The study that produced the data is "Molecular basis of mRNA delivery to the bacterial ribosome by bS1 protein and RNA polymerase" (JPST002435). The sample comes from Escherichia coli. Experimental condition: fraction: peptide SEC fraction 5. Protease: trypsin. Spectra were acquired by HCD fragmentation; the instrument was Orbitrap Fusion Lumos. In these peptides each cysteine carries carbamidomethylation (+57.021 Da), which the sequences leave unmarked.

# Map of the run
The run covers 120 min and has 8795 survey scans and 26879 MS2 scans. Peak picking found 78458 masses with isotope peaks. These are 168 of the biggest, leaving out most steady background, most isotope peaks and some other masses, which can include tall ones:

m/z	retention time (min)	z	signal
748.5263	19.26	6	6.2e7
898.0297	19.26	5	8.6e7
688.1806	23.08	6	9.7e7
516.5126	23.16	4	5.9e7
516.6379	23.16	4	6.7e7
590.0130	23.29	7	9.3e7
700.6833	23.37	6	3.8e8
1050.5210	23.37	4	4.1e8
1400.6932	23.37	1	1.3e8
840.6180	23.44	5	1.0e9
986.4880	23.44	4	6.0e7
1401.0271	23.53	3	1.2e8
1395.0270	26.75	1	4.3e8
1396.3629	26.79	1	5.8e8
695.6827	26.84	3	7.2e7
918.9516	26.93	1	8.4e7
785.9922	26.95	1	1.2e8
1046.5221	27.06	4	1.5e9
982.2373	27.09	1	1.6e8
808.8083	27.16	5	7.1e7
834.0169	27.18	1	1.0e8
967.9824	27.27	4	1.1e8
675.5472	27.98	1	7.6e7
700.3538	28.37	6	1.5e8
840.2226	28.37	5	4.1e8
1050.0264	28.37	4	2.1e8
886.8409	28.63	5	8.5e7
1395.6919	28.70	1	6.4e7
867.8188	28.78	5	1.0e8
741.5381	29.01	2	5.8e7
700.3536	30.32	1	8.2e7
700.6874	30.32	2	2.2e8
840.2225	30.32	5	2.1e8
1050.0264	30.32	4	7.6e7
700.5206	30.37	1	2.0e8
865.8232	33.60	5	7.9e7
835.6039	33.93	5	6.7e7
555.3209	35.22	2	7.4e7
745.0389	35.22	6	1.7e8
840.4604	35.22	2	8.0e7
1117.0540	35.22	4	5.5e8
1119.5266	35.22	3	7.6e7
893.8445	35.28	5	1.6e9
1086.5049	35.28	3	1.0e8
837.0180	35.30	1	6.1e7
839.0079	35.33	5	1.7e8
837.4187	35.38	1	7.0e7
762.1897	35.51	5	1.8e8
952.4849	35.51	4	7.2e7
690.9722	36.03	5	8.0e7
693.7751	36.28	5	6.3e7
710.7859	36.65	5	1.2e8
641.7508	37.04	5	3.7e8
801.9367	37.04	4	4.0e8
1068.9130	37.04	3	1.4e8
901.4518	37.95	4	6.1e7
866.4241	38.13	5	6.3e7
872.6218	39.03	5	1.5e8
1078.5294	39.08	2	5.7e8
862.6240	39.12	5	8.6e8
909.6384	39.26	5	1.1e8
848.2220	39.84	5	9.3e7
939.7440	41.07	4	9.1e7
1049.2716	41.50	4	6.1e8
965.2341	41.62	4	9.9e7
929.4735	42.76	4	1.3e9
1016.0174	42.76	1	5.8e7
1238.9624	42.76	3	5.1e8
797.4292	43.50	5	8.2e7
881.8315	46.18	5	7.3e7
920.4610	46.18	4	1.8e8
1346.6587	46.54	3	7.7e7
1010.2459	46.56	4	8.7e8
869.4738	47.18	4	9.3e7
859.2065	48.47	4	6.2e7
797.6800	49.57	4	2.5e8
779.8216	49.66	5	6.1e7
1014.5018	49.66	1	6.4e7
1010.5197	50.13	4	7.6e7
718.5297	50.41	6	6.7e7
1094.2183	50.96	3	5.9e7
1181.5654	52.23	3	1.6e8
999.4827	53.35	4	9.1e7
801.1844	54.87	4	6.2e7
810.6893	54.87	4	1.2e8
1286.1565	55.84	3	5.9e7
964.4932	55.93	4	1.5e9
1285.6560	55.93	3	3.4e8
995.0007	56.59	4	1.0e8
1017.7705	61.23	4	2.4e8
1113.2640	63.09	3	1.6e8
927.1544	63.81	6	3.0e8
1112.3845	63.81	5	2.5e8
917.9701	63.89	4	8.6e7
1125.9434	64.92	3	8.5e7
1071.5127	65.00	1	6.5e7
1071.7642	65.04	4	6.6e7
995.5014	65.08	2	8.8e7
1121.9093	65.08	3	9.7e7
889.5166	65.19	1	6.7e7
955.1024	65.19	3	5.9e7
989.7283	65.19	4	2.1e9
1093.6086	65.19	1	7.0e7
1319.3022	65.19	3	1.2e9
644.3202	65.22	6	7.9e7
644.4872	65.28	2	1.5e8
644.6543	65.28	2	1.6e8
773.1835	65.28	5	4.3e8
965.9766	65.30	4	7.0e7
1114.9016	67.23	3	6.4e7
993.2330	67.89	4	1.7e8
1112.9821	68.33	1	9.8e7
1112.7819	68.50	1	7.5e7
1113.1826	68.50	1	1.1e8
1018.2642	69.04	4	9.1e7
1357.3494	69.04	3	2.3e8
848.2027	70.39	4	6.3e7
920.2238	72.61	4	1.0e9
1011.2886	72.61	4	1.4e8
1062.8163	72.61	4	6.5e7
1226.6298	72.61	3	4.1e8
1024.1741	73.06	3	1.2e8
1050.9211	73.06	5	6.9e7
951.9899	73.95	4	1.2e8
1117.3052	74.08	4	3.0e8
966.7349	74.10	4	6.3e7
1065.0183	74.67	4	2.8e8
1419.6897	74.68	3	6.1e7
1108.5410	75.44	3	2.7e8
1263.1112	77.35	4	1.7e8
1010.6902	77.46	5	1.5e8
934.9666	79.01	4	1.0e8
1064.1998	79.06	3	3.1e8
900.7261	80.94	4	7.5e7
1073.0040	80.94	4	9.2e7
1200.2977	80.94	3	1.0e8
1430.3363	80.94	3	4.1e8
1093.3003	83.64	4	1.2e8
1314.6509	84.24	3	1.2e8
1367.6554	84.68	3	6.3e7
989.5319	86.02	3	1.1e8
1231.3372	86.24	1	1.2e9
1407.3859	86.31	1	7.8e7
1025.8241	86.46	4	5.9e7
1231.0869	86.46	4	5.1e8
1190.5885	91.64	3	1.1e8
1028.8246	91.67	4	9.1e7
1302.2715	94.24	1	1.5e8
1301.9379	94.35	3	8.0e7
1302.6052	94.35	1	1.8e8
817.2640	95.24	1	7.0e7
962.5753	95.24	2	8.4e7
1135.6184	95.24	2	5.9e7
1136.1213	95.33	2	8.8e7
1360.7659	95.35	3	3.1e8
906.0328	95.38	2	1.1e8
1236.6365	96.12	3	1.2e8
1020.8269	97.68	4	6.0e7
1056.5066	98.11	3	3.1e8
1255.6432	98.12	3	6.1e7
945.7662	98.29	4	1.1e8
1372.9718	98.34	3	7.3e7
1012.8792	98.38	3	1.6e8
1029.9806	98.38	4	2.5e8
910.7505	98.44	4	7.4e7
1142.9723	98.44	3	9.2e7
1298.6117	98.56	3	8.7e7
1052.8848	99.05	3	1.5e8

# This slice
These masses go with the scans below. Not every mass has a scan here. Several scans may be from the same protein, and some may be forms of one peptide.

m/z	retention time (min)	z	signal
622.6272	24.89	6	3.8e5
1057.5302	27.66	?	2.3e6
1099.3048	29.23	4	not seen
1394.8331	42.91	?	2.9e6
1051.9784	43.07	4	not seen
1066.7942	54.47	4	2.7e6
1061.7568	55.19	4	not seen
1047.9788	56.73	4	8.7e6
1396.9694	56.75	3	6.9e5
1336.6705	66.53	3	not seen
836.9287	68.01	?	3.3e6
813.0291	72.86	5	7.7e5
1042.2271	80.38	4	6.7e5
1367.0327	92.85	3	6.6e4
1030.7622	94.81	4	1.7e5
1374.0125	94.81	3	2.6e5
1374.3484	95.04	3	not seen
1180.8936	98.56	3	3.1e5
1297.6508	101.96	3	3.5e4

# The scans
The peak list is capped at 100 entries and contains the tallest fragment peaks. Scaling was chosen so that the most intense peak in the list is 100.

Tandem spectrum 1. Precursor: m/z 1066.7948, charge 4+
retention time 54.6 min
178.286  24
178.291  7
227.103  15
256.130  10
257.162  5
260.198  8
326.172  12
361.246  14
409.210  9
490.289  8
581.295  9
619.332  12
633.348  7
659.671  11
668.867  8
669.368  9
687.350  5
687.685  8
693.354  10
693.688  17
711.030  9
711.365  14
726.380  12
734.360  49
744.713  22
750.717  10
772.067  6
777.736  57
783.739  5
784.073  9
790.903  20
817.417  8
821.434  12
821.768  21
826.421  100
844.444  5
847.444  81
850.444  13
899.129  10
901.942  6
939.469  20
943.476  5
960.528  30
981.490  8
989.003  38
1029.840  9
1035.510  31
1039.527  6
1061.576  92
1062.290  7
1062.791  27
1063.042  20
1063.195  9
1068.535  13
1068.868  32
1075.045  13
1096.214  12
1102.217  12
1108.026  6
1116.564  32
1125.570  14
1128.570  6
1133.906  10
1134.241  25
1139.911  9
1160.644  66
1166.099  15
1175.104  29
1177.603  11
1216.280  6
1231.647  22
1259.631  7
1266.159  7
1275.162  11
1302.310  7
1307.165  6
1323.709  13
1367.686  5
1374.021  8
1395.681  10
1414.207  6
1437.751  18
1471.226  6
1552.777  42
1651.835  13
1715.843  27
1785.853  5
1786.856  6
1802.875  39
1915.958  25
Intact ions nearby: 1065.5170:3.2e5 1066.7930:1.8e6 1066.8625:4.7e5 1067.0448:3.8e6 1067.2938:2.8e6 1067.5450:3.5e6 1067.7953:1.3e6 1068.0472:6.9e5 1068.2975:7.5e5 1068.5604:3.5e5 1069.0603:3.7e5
Peak labels:
mz,ion
227.103,PE internal
257.162,b3
260.198,y2
326.172,PEV internal
361.246,y3
490.289,y4
619.332,y5
633.348,b13 2+
659.671,b20 3+
668.867,b14 2+
669.368,b14 2+ isotope
693.354,b21 3+
693.688,b21 3+ isotope
726.380,b15 2+
734.360,y6
750.717,b23 3+
783.739,b24 3+
784.073,b24 3+ isotope
790.903,b16 2+
817.417,b17-H2O 2+
821.434,b25 3+
821.768,b25 3+ isotope
826.421,b17 2+
847.444,y7
850.444,b26 3+
901.942,y15 2+
939.469,b19 2+
960.528,y8
989.003,b20 2+
1035.510,b30 3+
1039.527,b21 2+
1061.576,y9
1062.290,precursor-H2O 4+
1068.535,b31 3+
1068.868,b31 3+ isotope
1075.045,b22 2+
1102.217,b32 3+
1116.564,b23-H2O 2+
1125.570,b23 2+
1139.911,b33 3+
1160.644,y10
1166.099,b24-H2O 2+
1175.104,b24 2+
1177.603,b34 3+
1231.647,b25 2+
1266.159,b26-H2O 2+
1275.162,b26 2+
1307.165,y23 2+
1323.709,y11
1414.207,b28 2+
1437.751,y12
1471.226,b29 2+
1552.777,y13
1651.835,b17
1715.843,y14
1785.853,y15-NH3
1786.856,y15-NH3 isotope
1802.875,y15
1915.958,y16
Proposed peptide: GAKPAAKPQETSVADEAPEVTATVISYDNYVTILDEETLK (99%)

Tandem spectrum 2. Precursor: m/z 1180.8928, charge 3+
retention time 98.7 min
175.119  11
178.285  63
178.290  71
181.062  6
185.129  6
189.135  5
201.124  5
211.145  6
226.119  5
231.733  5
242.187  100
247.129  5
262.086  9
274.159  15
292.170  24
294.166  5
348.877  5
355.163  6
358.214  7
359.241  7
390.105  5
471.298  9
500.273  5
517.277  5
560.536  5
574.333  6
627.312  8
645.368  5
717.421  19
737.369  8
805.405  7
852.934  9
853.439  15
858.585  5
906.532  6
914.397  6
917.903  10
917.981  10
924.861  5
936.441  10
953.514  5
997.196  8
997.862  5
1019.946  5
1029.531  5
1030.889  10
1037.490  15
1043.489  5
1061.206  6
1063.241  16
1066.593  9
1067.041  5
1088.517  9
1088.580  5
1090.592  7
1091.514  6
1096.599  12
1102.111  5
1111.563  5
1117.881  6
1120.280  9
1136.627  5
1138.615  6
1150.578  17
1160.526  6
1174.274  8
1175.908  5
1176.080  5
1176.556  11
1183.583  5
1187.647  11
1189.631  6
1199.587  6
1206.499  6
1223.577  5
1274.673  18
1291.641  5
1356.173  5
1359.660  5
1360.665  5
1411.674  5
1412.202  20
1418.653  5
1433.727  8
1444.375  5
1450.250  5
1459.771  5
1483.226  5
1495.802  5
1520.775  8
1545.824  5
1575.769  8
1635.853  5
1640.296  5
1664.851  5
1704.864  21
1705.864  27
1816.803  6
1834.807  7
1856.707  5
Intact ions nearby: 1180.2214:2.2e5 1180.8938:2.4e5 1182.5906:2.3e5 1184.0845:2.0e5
Peak labels:
mz,ion
175.119,y1
262.086,b2
852.934,y15 2+
853.439,y15 2+ isotope
914.397,b8
1090.592,y9
1187.647,y10
1274.673,y11
1360.665,y24-H2O 2+
1704.864,y15
1705.864,y15 isotope
1816.803,b16-H2O
1834.807,b16
Proposed peptide: NM[Oxidation]PESPEIFEQAMSNLPDAFSPQLLFLDADR via the M+2 peak (55%)

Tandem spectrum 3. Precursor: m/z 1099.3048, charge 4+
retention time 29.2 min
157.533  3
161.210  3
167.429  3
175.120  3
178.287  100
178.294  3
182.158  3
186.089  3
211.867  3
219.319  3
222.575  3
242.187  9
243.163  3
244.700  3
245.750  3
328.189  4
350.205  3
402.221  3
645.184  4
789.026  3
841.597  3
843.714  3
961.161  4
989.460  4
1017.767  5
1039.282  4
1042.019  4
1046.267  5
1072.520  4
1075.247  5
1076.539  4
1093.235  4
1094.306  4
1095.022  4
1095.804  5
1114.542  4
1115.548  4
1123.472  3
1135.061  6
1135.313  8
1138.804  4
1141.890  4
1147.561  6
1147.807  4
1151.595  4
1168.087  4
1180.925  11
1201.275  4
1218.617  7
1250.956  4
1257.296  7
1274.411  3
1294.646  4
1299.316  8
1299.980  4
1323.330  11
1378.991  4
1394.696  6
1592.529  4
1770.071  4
Peak labels: none
Proposed peptide: no confident match

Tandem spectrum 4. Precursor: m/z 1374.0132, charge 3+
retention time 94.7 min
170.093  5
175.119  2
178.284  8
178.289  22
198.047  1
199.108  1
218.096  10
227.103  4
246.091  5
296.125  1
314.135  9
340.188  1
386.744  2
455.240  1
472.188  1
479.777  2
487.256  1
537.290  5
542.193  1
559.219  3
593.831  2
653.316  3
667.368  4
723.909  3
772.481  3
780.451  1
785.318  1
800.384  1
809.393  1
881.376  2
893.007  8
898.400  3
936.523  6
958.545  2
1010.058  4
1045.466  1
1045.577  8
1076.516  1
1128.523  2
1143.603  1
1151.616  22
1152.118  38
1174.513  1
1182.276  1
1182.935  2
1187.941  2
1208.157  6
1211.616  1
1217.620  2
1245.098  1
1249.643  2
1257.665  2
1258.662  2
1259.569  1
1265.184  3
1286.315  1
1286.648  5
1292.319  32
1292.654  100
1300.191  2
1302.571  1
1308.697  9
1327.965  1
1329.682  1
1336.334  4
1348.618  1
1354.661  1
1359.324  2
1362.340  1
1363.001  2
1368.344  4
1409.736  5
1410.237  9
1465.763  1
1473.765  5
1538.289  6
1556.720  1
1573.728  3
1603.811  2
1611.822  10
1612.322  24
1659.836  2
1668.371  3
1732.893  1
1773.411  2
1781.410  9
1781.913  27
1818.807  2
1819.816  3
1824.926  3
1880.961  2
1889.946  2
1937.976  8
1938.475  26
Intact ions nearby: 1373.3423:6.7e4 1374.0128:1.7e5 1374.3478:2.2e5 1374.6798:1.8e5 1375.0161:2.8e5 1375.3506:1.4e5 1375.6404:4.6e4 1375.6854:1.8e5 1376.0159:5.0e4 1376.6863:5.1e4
Peak labels:
mz,ion
175.119,y1
218.096,a2
246.091,b2
296.125,PES-H2O internal
314.135,PES internal
340.188,PEI internal
386.744,y6 2+
472.188,b4
479.777,y8 2+
487.256,PEIF internal
537.290,y9 2+
542.193,b5-NH3
559.219,b5
593.831,y10 2+
653.316,PESPEI internal
667.368,y11 2+
723.909,y12 2+
772.481,y6
780.451,y13 2+
785.318,b7
881.376,b8-NH3
893.007,y15 2+
898.400,b8
936.523,y16 2+
958.545,y8
1010.058,y17 2+
1045.466,b9
1045.577,y18 2+
1151.616,y20 2+
1152.118,y20 2+ isotope
1174.513,b10
1208.157,y21 2+
1265.184,y22 2+
1292.319,y34 3+
1292.654,y34 3+ isotope
1300.191,y23-NH3 2+
1302.571,b11
1308.697,y23 2+
1368.344,precursor-NH3 3+
1409.736,y25 2+
1410.237,y25 2+ isotope
1473.765,y26 2+
1538.289,y27 2+
1611.822,y28 2+
1612.322,y28 2+ isotope
1659.836,y29-NH3 2+
1668.371,y29 2+
1732.893,y30 2+
1781.410,y31 2+
1781.913,y31 2+ isotope
1818.807,b16
1819.816,b16 isotope
1824.926,y32 2+
1937.976,y34 2+
1938.475,y34 2+ isotope
Proposed peptide: NMPESPEIFEQAMSNLPDAFSPQLLFLDADRNTLIR (99%)

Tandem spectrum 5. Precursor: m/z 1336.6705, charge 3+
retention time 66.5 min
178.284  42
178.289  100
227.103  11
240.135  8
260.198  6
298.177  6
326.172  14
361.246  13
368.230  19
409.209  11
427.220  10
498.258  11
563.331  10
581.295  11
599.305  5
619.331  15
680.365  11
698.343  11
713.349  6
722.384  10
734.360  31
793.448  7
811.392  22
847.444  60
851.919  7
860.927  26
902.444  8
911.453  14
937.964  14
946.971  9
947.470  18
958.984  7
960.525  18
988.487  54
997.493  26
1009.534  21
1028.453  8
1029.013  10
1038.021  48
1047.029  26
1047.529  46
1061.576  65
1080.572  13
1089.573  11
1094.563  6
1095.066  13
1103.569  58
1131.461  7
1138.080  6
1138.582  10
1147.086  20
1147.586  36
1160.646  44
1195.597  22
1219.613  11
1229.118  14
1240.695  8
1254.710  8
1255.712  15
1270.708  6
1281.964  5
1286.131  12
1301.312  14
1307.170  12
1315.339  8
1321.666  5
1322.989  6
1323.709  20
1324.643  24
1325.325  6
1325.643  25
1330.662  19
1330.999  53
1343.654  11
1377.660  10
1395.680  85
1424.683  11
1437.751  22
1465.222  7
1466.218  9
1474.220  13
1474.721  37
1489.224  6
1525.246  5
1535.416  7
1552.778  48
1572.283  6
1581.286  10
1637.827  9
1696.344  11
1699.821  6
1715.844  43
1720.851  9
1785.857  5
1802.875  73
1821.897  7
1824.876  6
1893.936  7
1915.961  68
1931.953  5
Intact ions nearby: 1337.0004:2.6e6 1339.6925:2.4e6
Compared with scan 1, the neutral mass is about 256.16 Da lighter. Recurring here: scan 1's y10, y11, y12, y13, y14, y15, y16 and y23 2+. Shifted by that mass, divided by the ion's charge: scan 1's b17 to 1395.680 (b14 here), b17 2+ to 698.343 (b14 2+ here), b19 2+ to 811.392 (b16 2+ here), b20 2+ to 860.927 (b17 2+ here), b21 2+ to 911.453 (b18 2+ here).
Peak labels:
mz,ion
227.103,PE internal
240.135,b3
260.198,y2
326.172,PEV internal
361.246,y3
368.230,b4
427.220,PEVT internal
498.258,PEVTA internal
599.305,PEVTAT internal
619.331,y5
698.343,b14 2+
722.384,b7
734.360,y6
811.392,b16 2+
847.444,y7
851.919,b17-H2O 2+
860.927,b17 2+
902.444,b18-H2O 2+
911.453,b18 2+
937.964,b19-H2O 2+
946.971,b19 2+
947.470,b19 2+ isotope
960.525,y8
988.487,b20-H2O 2+
997.493,b20 2+
1009.534,b10
1038.021,b21-H2O 2+
1047.029,b21 2+
1047.529,b21 2+ isotope
1061.576,y9
1080.572,b11
1094.563,b22-H2O 2+
1095.066,b22-H2O 2+ isotope
1103.569,b22 2+
1138.080,b23-H2O 2+
1138.582,b23-NH3 2+
1147.086,b23 2+
1147.586,b23 2+ isotope
1160.646,y10
1195.597,b12
1219.613,b24-H2O 2+
1286.131,b25 2+
1307.170,y23 2+
1323.709,y11
1324.643,b13
1325.643,b13 isotope
1330.662,precursor-H2O 3+
1330.999,precursor-NH3 3+
1377.660,b14-H2O
1395.680,b14
1424.683,b27 2+
1437.751,y12
1465.222,b28-H2O 2+
1474.220,b28 2+
1474.721,b15-H2O
1552.778,y13
1572.283,b30-H2O 2+
1581.286,b30 2+
1637.827,b31 2+
1699.821,y31-NH3 2+
1715.844,y14
1720.851,b17
1785.857,y15-NH3
1802.875,y15
1821.897,b18
1915.961,y16
Proposed peptide: PAAKPQETSVADEAPEVTATVISYDNYVTILDEETLK (99%)

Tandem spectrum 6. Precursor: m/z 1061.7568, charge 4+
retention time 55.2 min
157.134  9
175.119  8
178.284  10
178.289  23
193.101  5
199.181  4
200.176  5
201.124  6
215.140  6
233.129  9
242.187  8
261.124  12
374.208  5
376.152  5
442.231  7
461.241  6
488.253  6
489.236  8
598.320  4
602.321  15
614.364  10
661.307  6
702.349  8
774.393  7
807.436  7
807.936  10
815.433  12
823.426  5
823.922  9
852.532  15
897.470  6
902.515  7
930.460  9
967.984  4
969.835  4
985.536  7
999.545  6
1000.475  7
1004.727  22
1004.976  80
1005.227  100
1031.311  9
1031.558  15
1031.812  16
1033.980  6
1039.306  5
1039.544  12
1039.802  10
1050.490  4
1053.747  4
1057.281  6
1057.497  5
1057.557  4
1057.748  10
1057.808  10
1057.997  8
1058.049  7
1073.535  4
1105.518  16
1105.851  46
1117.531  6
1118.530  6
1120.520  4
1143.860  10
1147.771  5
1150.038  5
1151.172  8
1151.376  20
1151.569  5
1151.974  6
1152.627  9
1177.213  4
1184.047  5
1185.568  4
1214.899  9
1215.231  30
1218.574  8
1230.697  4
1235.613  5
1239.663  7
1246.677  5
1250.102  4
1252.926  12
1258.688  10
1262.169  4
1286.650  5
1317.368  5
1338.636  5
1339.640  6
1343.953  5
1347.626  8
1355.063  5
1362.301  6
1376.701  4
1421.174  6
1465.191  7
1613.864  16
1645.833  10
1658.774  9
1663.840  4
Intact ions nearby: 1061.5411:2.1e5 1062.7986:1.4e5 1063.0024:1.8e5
Peak labels:
mz,ion
175.119,y1
201.124,a2
461.241,a4
489.236,b4
602.321,b5
661.307,y5
774.393,y6
815.433,b7
930.460,b8
1004.727,y36 4+
1004.976,y36 4+ isotope
1005.227,y36 4+ 2nd isotope
1033.980,y18 2+
1057.497,precursor-NH3 4+
1057.748,precursor-NH3 4+ isotope
1057.997,precursor-NH3 4+ 2nd isotope
1105.518,y30 3+
1105.851,y30 3+ isotope
1117.531,y9
1118.530,y9 isotope
1143.860,y31 3+
1214.899,y33 3+
1215.231,y33 3+ isotope
1218.574,y10
1347.626,y11
1421.174,y25 2+
Proposed peptide: LDPYINVDPGTMSPIQHGE[Methyl]VFVTEDGAETDLDLGHYER (25%) / LDPYINVDPGTMSPIQHGEVFVTE[Methyl]DGAETDLDLGHYER (5%)

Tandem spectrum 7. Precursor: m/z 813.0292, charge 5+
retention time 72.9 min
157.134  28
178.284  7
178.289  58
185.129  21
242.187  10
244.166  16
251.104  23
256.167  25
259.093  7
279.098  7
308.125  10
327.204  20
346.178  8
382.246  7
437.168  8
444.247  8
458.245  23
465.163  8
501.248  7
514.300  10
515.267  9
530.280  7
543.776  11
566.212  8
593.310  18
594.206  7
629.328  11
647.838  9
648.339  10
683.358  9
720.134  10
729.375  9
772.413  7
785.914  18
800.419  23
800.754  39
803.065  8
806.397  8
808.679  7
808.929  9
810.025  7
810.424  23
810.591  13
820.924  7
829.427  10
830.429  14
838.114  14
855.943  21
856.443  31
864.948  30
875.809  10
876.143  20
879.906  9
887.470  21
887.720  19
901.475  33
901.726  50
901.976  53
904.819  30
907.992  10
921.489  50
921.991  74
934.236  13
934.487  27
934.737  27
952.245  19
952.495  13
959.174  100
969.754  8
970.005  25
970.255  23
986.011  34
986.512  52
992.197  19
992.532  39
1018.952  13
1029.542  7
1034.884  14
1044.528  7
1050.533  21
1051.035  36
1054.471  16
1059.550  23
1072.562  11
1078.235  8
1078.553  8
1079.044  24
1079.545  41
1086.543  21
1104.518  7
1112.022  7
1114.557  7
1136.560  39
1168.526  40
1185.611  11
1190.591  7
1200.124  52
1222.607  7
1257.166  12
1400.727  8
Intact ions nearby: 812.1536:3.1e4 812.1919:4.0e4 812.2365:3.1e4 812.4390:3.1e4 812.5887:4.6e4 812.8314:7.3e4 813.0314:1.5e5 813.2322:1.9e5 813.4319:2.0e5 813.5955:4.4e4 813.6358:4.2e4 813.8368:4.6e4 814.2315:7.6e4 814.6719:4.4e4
Peak labels:
mz,ion
157.134,a2
185.129,b2
244.166,y2
256.167,b3
327.204,b4
458.245,b5
514.300,y5
515.267,b6
530.280,y10 2+
629.328,y6
683.358,b8
800.419,y21 3+
800.754,y21 3+ isotope
830.429,b9
838.114,y22 3+
875.809,y23 3+
876.143,y23 3+ isotope
887.470,b24 3+
904.819,y24 3+
959.174,y25 3+
992.197,y26 3+
992.532,y26 3+ isotope
1034.884,y27 3+
1044.528,y18 2+
1059.550,y10
1086.543,b11
1185.611,b12
1190.591,y11
1200.124,y21 2+
1400.727,y13
Proposed peptide: ALAAMGPAFQQVYSLLPTLLHYHHPLMPGYLDGNVPK via the M+1 peak (99%)

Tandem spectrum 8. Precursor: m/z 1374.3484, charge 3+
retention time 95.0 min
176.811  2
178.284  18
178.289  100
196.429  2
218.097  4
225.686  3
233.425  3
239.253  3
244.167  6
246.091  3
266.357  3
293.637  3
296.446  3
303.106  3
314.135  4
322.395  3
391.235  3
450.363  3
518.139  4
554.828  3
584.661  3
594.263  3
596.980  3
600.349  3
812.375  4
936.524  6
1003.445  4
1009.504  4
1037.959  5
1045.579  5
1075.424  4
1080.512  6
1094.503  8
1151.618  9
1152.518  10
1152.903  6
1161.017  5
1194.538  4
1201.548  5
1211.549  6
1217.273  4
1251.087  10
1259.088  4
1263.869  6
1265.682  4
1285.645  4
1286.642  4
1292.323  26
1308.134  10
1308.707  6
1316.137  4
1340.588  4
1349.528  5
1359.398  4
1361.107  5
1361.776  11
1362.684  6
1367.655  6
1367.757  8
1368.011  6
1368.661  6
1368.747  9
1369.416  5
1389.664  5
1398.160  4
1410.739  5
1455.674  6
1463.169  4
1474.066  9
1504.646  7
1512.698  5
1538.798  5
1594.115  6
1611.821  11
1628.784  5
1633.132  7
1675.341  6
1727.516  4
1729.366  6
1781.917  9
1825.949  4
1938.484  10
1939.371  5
Peak labels:
mz,ion
218.097,a2
246.091,b2
936.524,y16 2+
1045.579,y18 2+
1151.618,y20 2+
1292.323,y34 3+
1308.707,y23 2+
1368.011,precursor-H2O 3+
1504.646,b13
1611.821,y28 2+
Proposed peptide: NMPESPEIFEQAMSNLPDAFSPQLLFLDADRNTLIR via the M+1 peak (30%) / NMPESPEIFEQAMSN[Deamidated]LPDAFSPQLLFLDADRNTLIR (15%) / NMPESPEIFEQ[Deamidated]AMSNLPDAFSPQLLFLDADRNTLIR (10%)

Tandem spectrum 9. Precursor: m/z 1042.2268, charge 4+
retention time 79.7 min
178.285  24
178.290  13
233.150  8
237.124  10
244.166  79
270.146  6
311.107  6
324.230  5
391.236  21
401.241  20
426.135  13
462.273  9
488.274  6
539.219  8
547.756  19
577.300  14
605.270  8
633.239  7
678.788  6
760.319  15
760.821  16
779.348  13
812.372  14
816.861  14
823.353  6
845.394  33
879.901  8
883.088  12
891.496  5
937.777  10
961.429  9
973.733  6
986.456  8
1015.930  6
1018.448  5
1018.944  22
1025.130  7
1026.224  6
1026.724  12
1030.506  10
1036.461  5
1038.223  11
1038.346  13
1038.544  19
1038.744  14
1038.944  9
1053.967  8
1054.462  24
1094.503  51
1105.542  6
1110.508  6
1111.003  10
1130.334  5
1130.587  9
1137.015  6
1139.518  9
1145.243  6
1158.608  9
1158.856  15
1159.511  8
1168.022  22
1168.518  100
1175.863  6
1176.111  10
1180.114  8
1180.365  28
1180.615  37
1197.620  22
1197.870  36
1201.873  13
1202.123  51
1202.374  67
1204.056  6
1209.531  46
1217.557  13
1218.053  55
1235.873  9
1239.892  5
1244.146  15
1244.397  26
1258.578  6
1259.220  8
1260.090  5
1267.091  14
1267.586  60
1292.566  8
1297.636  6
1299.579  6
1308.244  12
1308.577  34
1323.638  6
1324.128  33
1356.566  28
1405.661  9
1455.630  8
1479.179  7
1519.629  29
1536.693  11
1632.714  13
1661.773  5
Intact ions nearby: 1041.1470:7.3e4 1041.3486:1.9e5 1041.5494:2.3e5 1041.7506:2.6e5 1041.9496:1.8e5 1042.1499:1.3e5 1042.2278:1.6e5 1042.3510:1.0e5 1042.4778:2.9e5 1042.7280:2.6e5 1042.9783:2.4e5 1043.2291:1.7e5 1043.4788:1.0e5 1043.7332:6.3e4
Peak labels:
mz,ion
779.348,y14 2+
961.429,y8
1139.518,b21 2+
Proposed peptide: VTGDKNPDYTGTYVFTNDFAALMSDTPDAPESNDPLMR (60%)

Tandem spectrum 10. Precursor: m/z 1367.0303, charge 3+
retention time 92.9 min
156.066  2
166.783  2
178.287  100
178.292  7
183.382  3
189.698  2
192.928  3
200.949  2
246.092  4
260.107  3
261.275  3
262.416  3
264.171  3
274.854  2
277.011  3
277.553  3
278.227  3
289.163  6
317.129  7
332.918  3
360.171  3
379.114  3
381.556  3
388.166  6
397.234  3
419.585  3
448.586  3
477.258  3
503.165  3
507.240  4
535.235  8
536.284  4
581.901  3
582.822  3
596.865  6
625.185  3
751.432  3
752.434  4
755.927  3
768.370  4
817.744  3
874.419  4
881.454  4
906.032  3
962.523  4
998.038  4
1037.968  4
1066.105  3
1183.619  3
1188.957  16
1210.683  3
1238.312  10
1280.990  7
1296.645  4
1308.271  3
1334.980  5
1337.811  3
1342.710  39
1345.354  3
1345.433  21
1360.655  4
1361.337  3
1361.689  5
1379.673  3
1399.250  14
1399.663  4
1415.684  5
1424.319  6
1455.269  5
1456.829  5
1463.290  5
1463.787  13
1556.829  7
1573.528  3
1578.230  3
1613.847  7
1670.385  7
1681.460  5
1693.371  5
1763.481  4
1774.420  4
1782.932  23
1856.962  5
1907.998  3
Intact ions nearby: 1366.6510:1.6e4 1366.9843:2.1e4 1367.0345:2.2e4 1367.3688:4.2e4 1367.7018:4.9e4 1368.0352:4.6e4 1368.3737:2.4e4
Peak labels:
mz,ion
246.092,b2
317.129,b3
360.171,a4
388.166,b4
507.240,a5
535.235,b5
768.370,PELNWQ internal
874.419,b8
962.523,y16 2+
998.038,y17 2+
1342.710,y23 2+
1399.250,y24 2+
1415.684,b12
1463.290,y25 2+
1463.787,y25 2+ isotope
1774.420,y30-NH3 2+
1782.932,y30 2+
Proposed peptide: MNAAFPELNWQIPQSTYLAWLDLRPLNIDDNALQK (90%)

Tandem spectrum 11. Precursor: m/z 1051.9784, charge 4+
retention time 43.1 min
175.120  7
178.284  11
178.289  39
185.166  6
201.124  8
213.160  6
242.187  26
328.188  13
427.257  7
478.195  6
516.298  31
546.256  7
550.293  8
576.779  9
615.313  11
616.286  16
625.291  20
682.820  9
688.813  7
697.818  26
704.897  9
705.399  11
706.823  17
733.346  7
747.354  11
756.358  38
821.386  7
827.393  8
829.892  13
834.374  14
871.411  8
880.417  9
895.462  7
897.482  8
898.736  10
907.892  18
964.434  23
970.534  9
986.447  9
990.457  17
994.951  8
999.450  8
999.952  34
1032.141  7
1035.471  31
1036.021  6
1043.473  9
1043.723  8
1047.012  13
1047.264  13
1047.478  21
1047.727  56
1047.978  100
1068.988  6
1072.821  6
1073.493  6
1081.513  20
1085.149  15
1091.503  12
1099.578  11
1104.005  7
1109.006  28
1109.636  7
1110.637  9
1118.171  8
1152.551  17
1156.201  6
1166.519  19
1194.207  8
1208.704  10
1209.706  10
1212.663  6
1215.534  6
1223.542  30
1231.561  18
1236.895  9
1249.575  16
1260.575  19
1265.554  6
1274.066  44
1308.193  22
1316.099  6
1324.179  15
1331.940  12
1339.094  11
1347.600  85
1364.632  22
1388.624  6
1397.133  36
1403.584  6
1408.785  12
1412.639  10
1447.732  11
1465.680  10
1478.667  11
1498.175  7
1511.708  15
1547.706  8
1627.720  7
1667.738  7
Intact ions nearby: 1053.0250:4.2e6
Peak labels:
mz,ion
175.120,y1
201.124,b2
478.195,FTND internal
516.298,y4
546.256,b10 2+
576.779,y10 2+
615.313,b6
616.286,b12-H2O 2+
625.291,b12 2+
682.820,y12 2+
697.818,b13-H2O 2+
706.823,b13 2+
733.346,y13 2+
747.354,b14-H2O 2+
756.358,b14 2+
821.386,b15-NH3 2+
827.393,b8
829.892,b15 2+
834.374,y15 2+
871.411,b16-H2O 2+
880.417,b16 2+
898.736,y24 3+
907.892,y16 2+
964.434,y17 2+
986.447,b18-NH3 2+
990.457,b9
994.951,b18 2+
999.952,y18 2+
1035.471,y19 2+
1047.478,precursor-H2O 4+
1047.727,precursor-NH3 4+
1047.978,precursor-NH3 4+ isotope
1073.493,b10-H2O
1081.513,y9
1091.503,b10
1104.005,b20 2+
1109.006,y20 2+
1152.551,y10
1166.519,y21 2+
1223.542,y22 2+
1231.561,b12-H2O
1249.575,b12
1260.575,b23-H2O 2+
1265.554,y23-NH3 2+
1274.066,y23 2+
1339.094,y24-NH3 2+
1347.600,y24 2+
1364.632,y12
1388.624,y25-NH3 2+
1397.133,y25 2+
1412.639,b13
1465.680,y13
1478.667,y26 2+
1511.708,b14
1667.738,y15
Proposed peptide: VTGDKNPDYTGTYVFTNDFAALM[Oxidation]SDTPDAPESHDPLMR (99%)

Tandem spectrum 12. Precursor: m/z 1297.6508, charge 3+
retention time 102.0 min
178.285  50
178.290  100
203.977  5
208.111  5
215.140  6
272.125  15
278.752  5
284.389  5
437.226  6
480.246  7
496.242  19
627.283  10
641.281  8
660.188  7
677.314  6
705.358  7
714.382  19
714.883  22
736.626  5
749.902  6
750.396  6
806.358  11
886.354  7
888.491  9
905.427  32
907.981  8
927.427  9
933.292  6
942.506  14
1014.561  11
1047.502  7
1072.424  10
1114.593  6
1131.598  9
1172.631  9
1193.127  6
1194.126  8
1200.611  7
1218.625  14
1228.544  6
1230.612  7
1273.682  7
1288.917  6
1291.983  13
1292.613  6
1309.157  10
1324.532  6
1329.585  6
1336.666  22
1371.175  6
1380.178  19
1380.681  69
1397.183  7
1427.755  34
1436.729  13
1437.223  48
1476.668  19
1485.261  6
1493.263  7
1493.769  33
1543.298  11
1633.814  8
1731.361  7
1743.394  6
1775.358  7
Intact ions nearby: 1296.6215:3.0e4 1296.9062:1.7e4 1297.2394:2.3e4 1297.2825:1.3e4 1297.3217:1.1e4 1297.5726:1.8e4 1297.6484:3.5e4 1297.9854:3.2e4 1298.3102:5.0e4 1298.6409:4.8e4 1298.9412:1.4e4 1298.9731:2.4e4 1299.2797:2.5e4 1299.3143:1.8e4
Peak labels:
mz,ion
215.140,a2
641.281,b6-H2O
806.358,b7
888.491,y9
905.427,b8
1131.598,b10
1193.127,y24 2+
1200.611,b11-H2O
1218.625,b11
1336.666,y27 2+
1371.175,y28-H2O 2+
1380.178,y28 2+
1380.681,y28 2+ isotope
1436.729,y29 2+
1437.223,y29 2+ isotope
1493.263,y30 2+
1493.769,y30 2+ isotope
1731.361,y34 2+
Proposed peptide: ELVSDDFVLLSGDDASALDFMQLGGHGVISVTANVAAR via the M+1 peak (60%)

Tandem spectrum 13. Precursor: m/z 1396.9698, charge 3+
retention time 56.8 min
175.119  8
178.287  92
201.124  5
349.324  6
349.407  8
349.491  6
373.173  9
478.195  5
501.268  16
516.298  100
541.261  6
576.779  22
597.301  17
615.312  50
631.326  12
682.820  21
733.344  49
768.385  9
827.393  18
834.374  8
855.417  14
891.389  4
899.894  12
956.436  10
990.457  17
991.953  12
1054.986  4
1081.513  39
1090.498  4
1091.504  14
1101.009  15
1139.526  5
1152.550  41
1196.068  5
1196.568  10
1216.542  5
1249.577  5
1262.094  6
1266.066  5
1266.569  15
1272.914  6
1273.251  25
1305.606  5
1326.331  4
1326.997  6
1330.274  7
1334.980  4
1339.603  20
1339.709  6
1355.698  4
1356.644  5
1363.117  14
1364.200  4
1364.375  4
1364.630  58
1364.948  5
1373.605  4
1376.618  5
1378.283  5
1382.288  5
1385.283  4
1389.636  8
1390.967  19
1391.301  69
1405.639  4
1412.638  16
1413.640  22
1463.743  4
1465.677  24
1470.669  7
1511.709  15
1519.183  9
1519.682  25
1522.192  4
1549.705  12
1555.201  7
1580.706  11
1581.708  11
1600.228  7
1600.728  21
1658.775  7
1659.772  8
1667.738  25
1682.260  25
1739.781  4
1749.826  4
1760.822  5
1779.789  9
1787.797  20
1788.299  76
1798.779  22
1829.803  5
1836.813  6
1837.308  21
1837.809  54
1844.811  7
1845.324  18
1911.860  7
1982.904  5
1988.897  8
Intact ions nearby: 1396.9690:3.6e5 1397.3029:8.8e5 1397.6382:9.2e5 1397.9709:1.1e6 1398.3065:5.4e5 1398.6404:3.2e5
Against scan 11, this peptide measures about 16.00 Da lighter. Shared peaks include scan 11's y10, y10 2+, y12, y12 2+, y13, y13 2+, y15 and y15 2+. Shifted by that mass, divided by the ion's charge: that scan's y16 2+ to 899.894, y17 2+ to 956.436, y18 2+ to 991.953, y20 2+ to 1101.009, y23 2+ to 1266.066.
Peak labels:
mz,ion
175.119,y1
201.124,b2
373.173,b4
478.195,FTND internal
501.268,b5
516.298,y4
541.261,y9 2+
576.779,y10 2+
597.301,b6-H2O
615.312,b6
631.326,y5
682.820,y12 2+
733.344,y13 2+
768.385,y6
827.393,b8
834.374,y15 2+
855.417,y7
891.389,y16-NH3 2+
899.894,y16 2+
956.436,y17 2+
990.457,b9
991.953,y18 2+
1081.513,y9
1091.504,b10
1101.009,y20 2+
1139.526,b21 2+
1152.550,y10
1196.068,b22 2+
1196.568,b22 2+ isotope
1249.577,b12
1266.066,y23 2+
1266.569,y23 2+ isotope
1339.603,y24 2+
1364.630,y12
1390.967,precursor-H2O 3+
1391.301,precursor-NH3 3+
1412.638,b13
1413.640,b13 isotope
1465.677,y13
1470.669,y26 2+
1511.709,b14
1519.183,b28 2+
1519.682,b28 2+ isotope
1549.705,y28 2+
1580.706,y14
1581.708,y14 isotope
1600.228,y29 2+
1600.728,y29 2+ isotope
1658.775,b15
1659.772,b15 isotope
1667.738,y15
1779.789,b33 2+
1787.797,y32 2+
1788.299,y32 2+ isotope
1798.779,y16
1837.308,b34 2+
1837.809,b34 2+ isotope
1844.811,y33 2+
1845.324,y33 2+ isotope
1911.860,y17
1982.904,y18
1988.897,b18
Proposed peptide: VTGDKNPDYTGTYVFTNDFAALMSDTPDAPESHDPLMR (99%)

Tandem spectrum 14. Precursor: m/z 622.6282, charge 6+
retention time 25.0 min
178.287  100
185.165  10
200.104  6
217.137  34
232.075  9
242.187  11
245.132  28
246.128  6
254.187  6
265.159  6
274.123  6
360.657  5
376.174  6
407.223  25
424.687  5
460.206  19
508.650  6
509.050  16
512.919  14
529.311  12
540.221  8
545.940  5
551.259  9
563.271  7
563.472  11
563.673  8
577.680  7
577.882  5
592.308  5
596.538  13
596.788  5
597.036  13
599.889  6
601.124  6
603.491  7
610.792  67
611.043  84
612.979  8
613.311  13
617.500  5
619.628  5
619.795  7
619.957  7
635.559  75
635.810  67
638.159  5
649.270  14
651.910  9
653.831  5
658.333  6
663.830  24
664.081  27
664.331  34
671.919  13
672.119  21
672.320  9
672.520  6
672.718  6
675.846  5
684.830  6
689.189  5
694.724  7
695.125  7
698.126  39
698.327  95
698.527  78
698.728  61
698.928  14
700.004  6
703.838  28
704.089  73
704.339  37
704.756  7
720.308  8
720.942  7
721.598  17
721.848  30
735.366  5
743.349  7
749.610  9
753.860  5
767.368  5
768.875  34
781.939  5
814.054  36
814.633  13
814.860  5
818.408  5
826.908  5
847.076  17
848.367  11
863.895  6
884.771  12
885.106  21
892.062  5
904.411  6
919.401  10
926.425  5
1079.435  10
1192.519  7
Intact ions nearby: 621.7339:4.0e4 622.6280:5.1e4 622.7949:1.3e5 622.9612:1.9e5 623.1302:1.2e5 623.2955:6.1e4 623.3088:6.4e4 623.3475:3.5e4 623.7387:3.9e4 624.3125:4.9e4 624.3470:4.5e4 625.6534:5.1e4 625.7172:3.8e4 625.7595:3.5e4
Peak labels:
mz,ion
217.137,a2
245.132,b2
265.159,y5 2+
376.174,b3
407.223,y7 2+
512.919,y14 3+
529.311,y5
545.940,y15 3+
619.628,precursor-H2O 6+
619.795,precursor-NH3 6+
619.957,precursor-NH3 6+ isotope
649.270,b6
700.004,y19 3+
720.308,b7
768.875,y14 2+
814.054,y23 3+
818.408,y15 2+
847.076,y24 3+
848.367,b8
884.771,y25 3+
885.106,y25 3+ isotope
919.401,b9
1079.435,b10
1192.519,b11
Proposed peptide: MIMTGDAQACLVGGVEHMGHVPMSHGVDFHPGLSR (90%)

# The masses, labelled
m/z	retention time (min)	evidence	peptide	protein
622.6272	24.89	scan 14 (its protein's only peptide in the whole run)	MIMTGDAQACLVGGVEHMGHVPMSHGVDFHPGLSR	fadA (rests on one peptide)
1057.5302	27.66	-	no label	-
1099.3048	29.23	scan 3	no label	-
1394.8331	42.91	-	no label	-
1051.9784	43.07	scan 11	VTGDKNPDYTGTYVFTNDFAALM[Oxidation]SDTPDAPESHDPLMR	galT
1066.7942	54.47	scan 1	GAKPAAKPQETSVADEAPEVTATVISYDNYVTILDEETLK	polA
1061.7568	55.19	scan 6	LDPYINVDPGTMSPIQHGE[Methyl]VFVTEDGAETDLDLGHYER (only a guess)	pyrG, if the peptide is right
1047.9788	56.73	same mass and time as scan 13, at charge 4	VTGDKNPDYTGTYVFTNDFAALMSDTPDAPESHDPLMR	galT
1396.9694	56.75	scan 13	VTGDKNPDYTGTYVFTNDFAALMSDTPDAPESHDPLMR	galT
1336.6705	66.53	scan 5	PAAKPQETSVADEAPEVTATVISYDNYVTILDEETLK	polA
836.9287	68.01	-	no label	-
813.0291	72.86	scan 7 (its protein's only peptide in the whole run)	ALAAMGPAFQQVYSLLPTLLHYHHPLMPGYLDGNVPK via the M+1 peak	cyaA (rests on one peptide)
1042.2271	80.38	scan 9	VTGDKNPDYTGTYVFTNDFAALMSDTPDAPESNDPLMR (uncertain)	a variant or close relative of galT, if the peptide is right
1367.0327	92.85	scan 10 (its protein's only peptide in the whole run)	MNAAFPELNWQIPQSTYLAWLDLRPLNIDDNALQK	malY (rests on one peptide)
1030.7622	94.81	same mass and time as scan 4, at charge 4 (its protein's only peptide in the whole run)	NMPESPEIFEQAMSNLPDAFSPQLLFLDADRNTLIR	rapZ (rests on one peptide)
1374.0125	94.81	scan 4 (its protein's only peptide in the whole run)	NMPESPEIFEQAMSNLPDAFSPQLLFLDADRNTLIR	rapZ (rests on one peptide)
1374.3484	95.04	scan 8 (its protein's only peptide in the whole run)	NMPESPEIFEQAMSNLPDAFSPQLLFLDADRNTLIR via the M+1 peak (only a guess)	rapZ, if the peptide is right (rests on one peptide)
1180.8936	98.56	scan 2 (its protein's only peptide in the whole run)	NM[Oxidation]PESPEIFEQAMSNLPDAFSPQLLFLDADR via the M+2 peak (uncertain)	rapZ, if the peptide is right (rests on one peptide)
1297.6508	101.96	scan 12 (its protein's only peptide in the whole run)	ELVSDDFVLLSGDDASALDFMQLGGHGVISVTANVAAR via the M+1 peak (uncertain)	dapA, if the peptide is right (rests on one peptide)

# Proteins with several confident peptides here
- Scans 1 and 5: 2 peptides of DNA polymerase I (polA, P00582). These scans cover residues 301-340 of its 928 residues.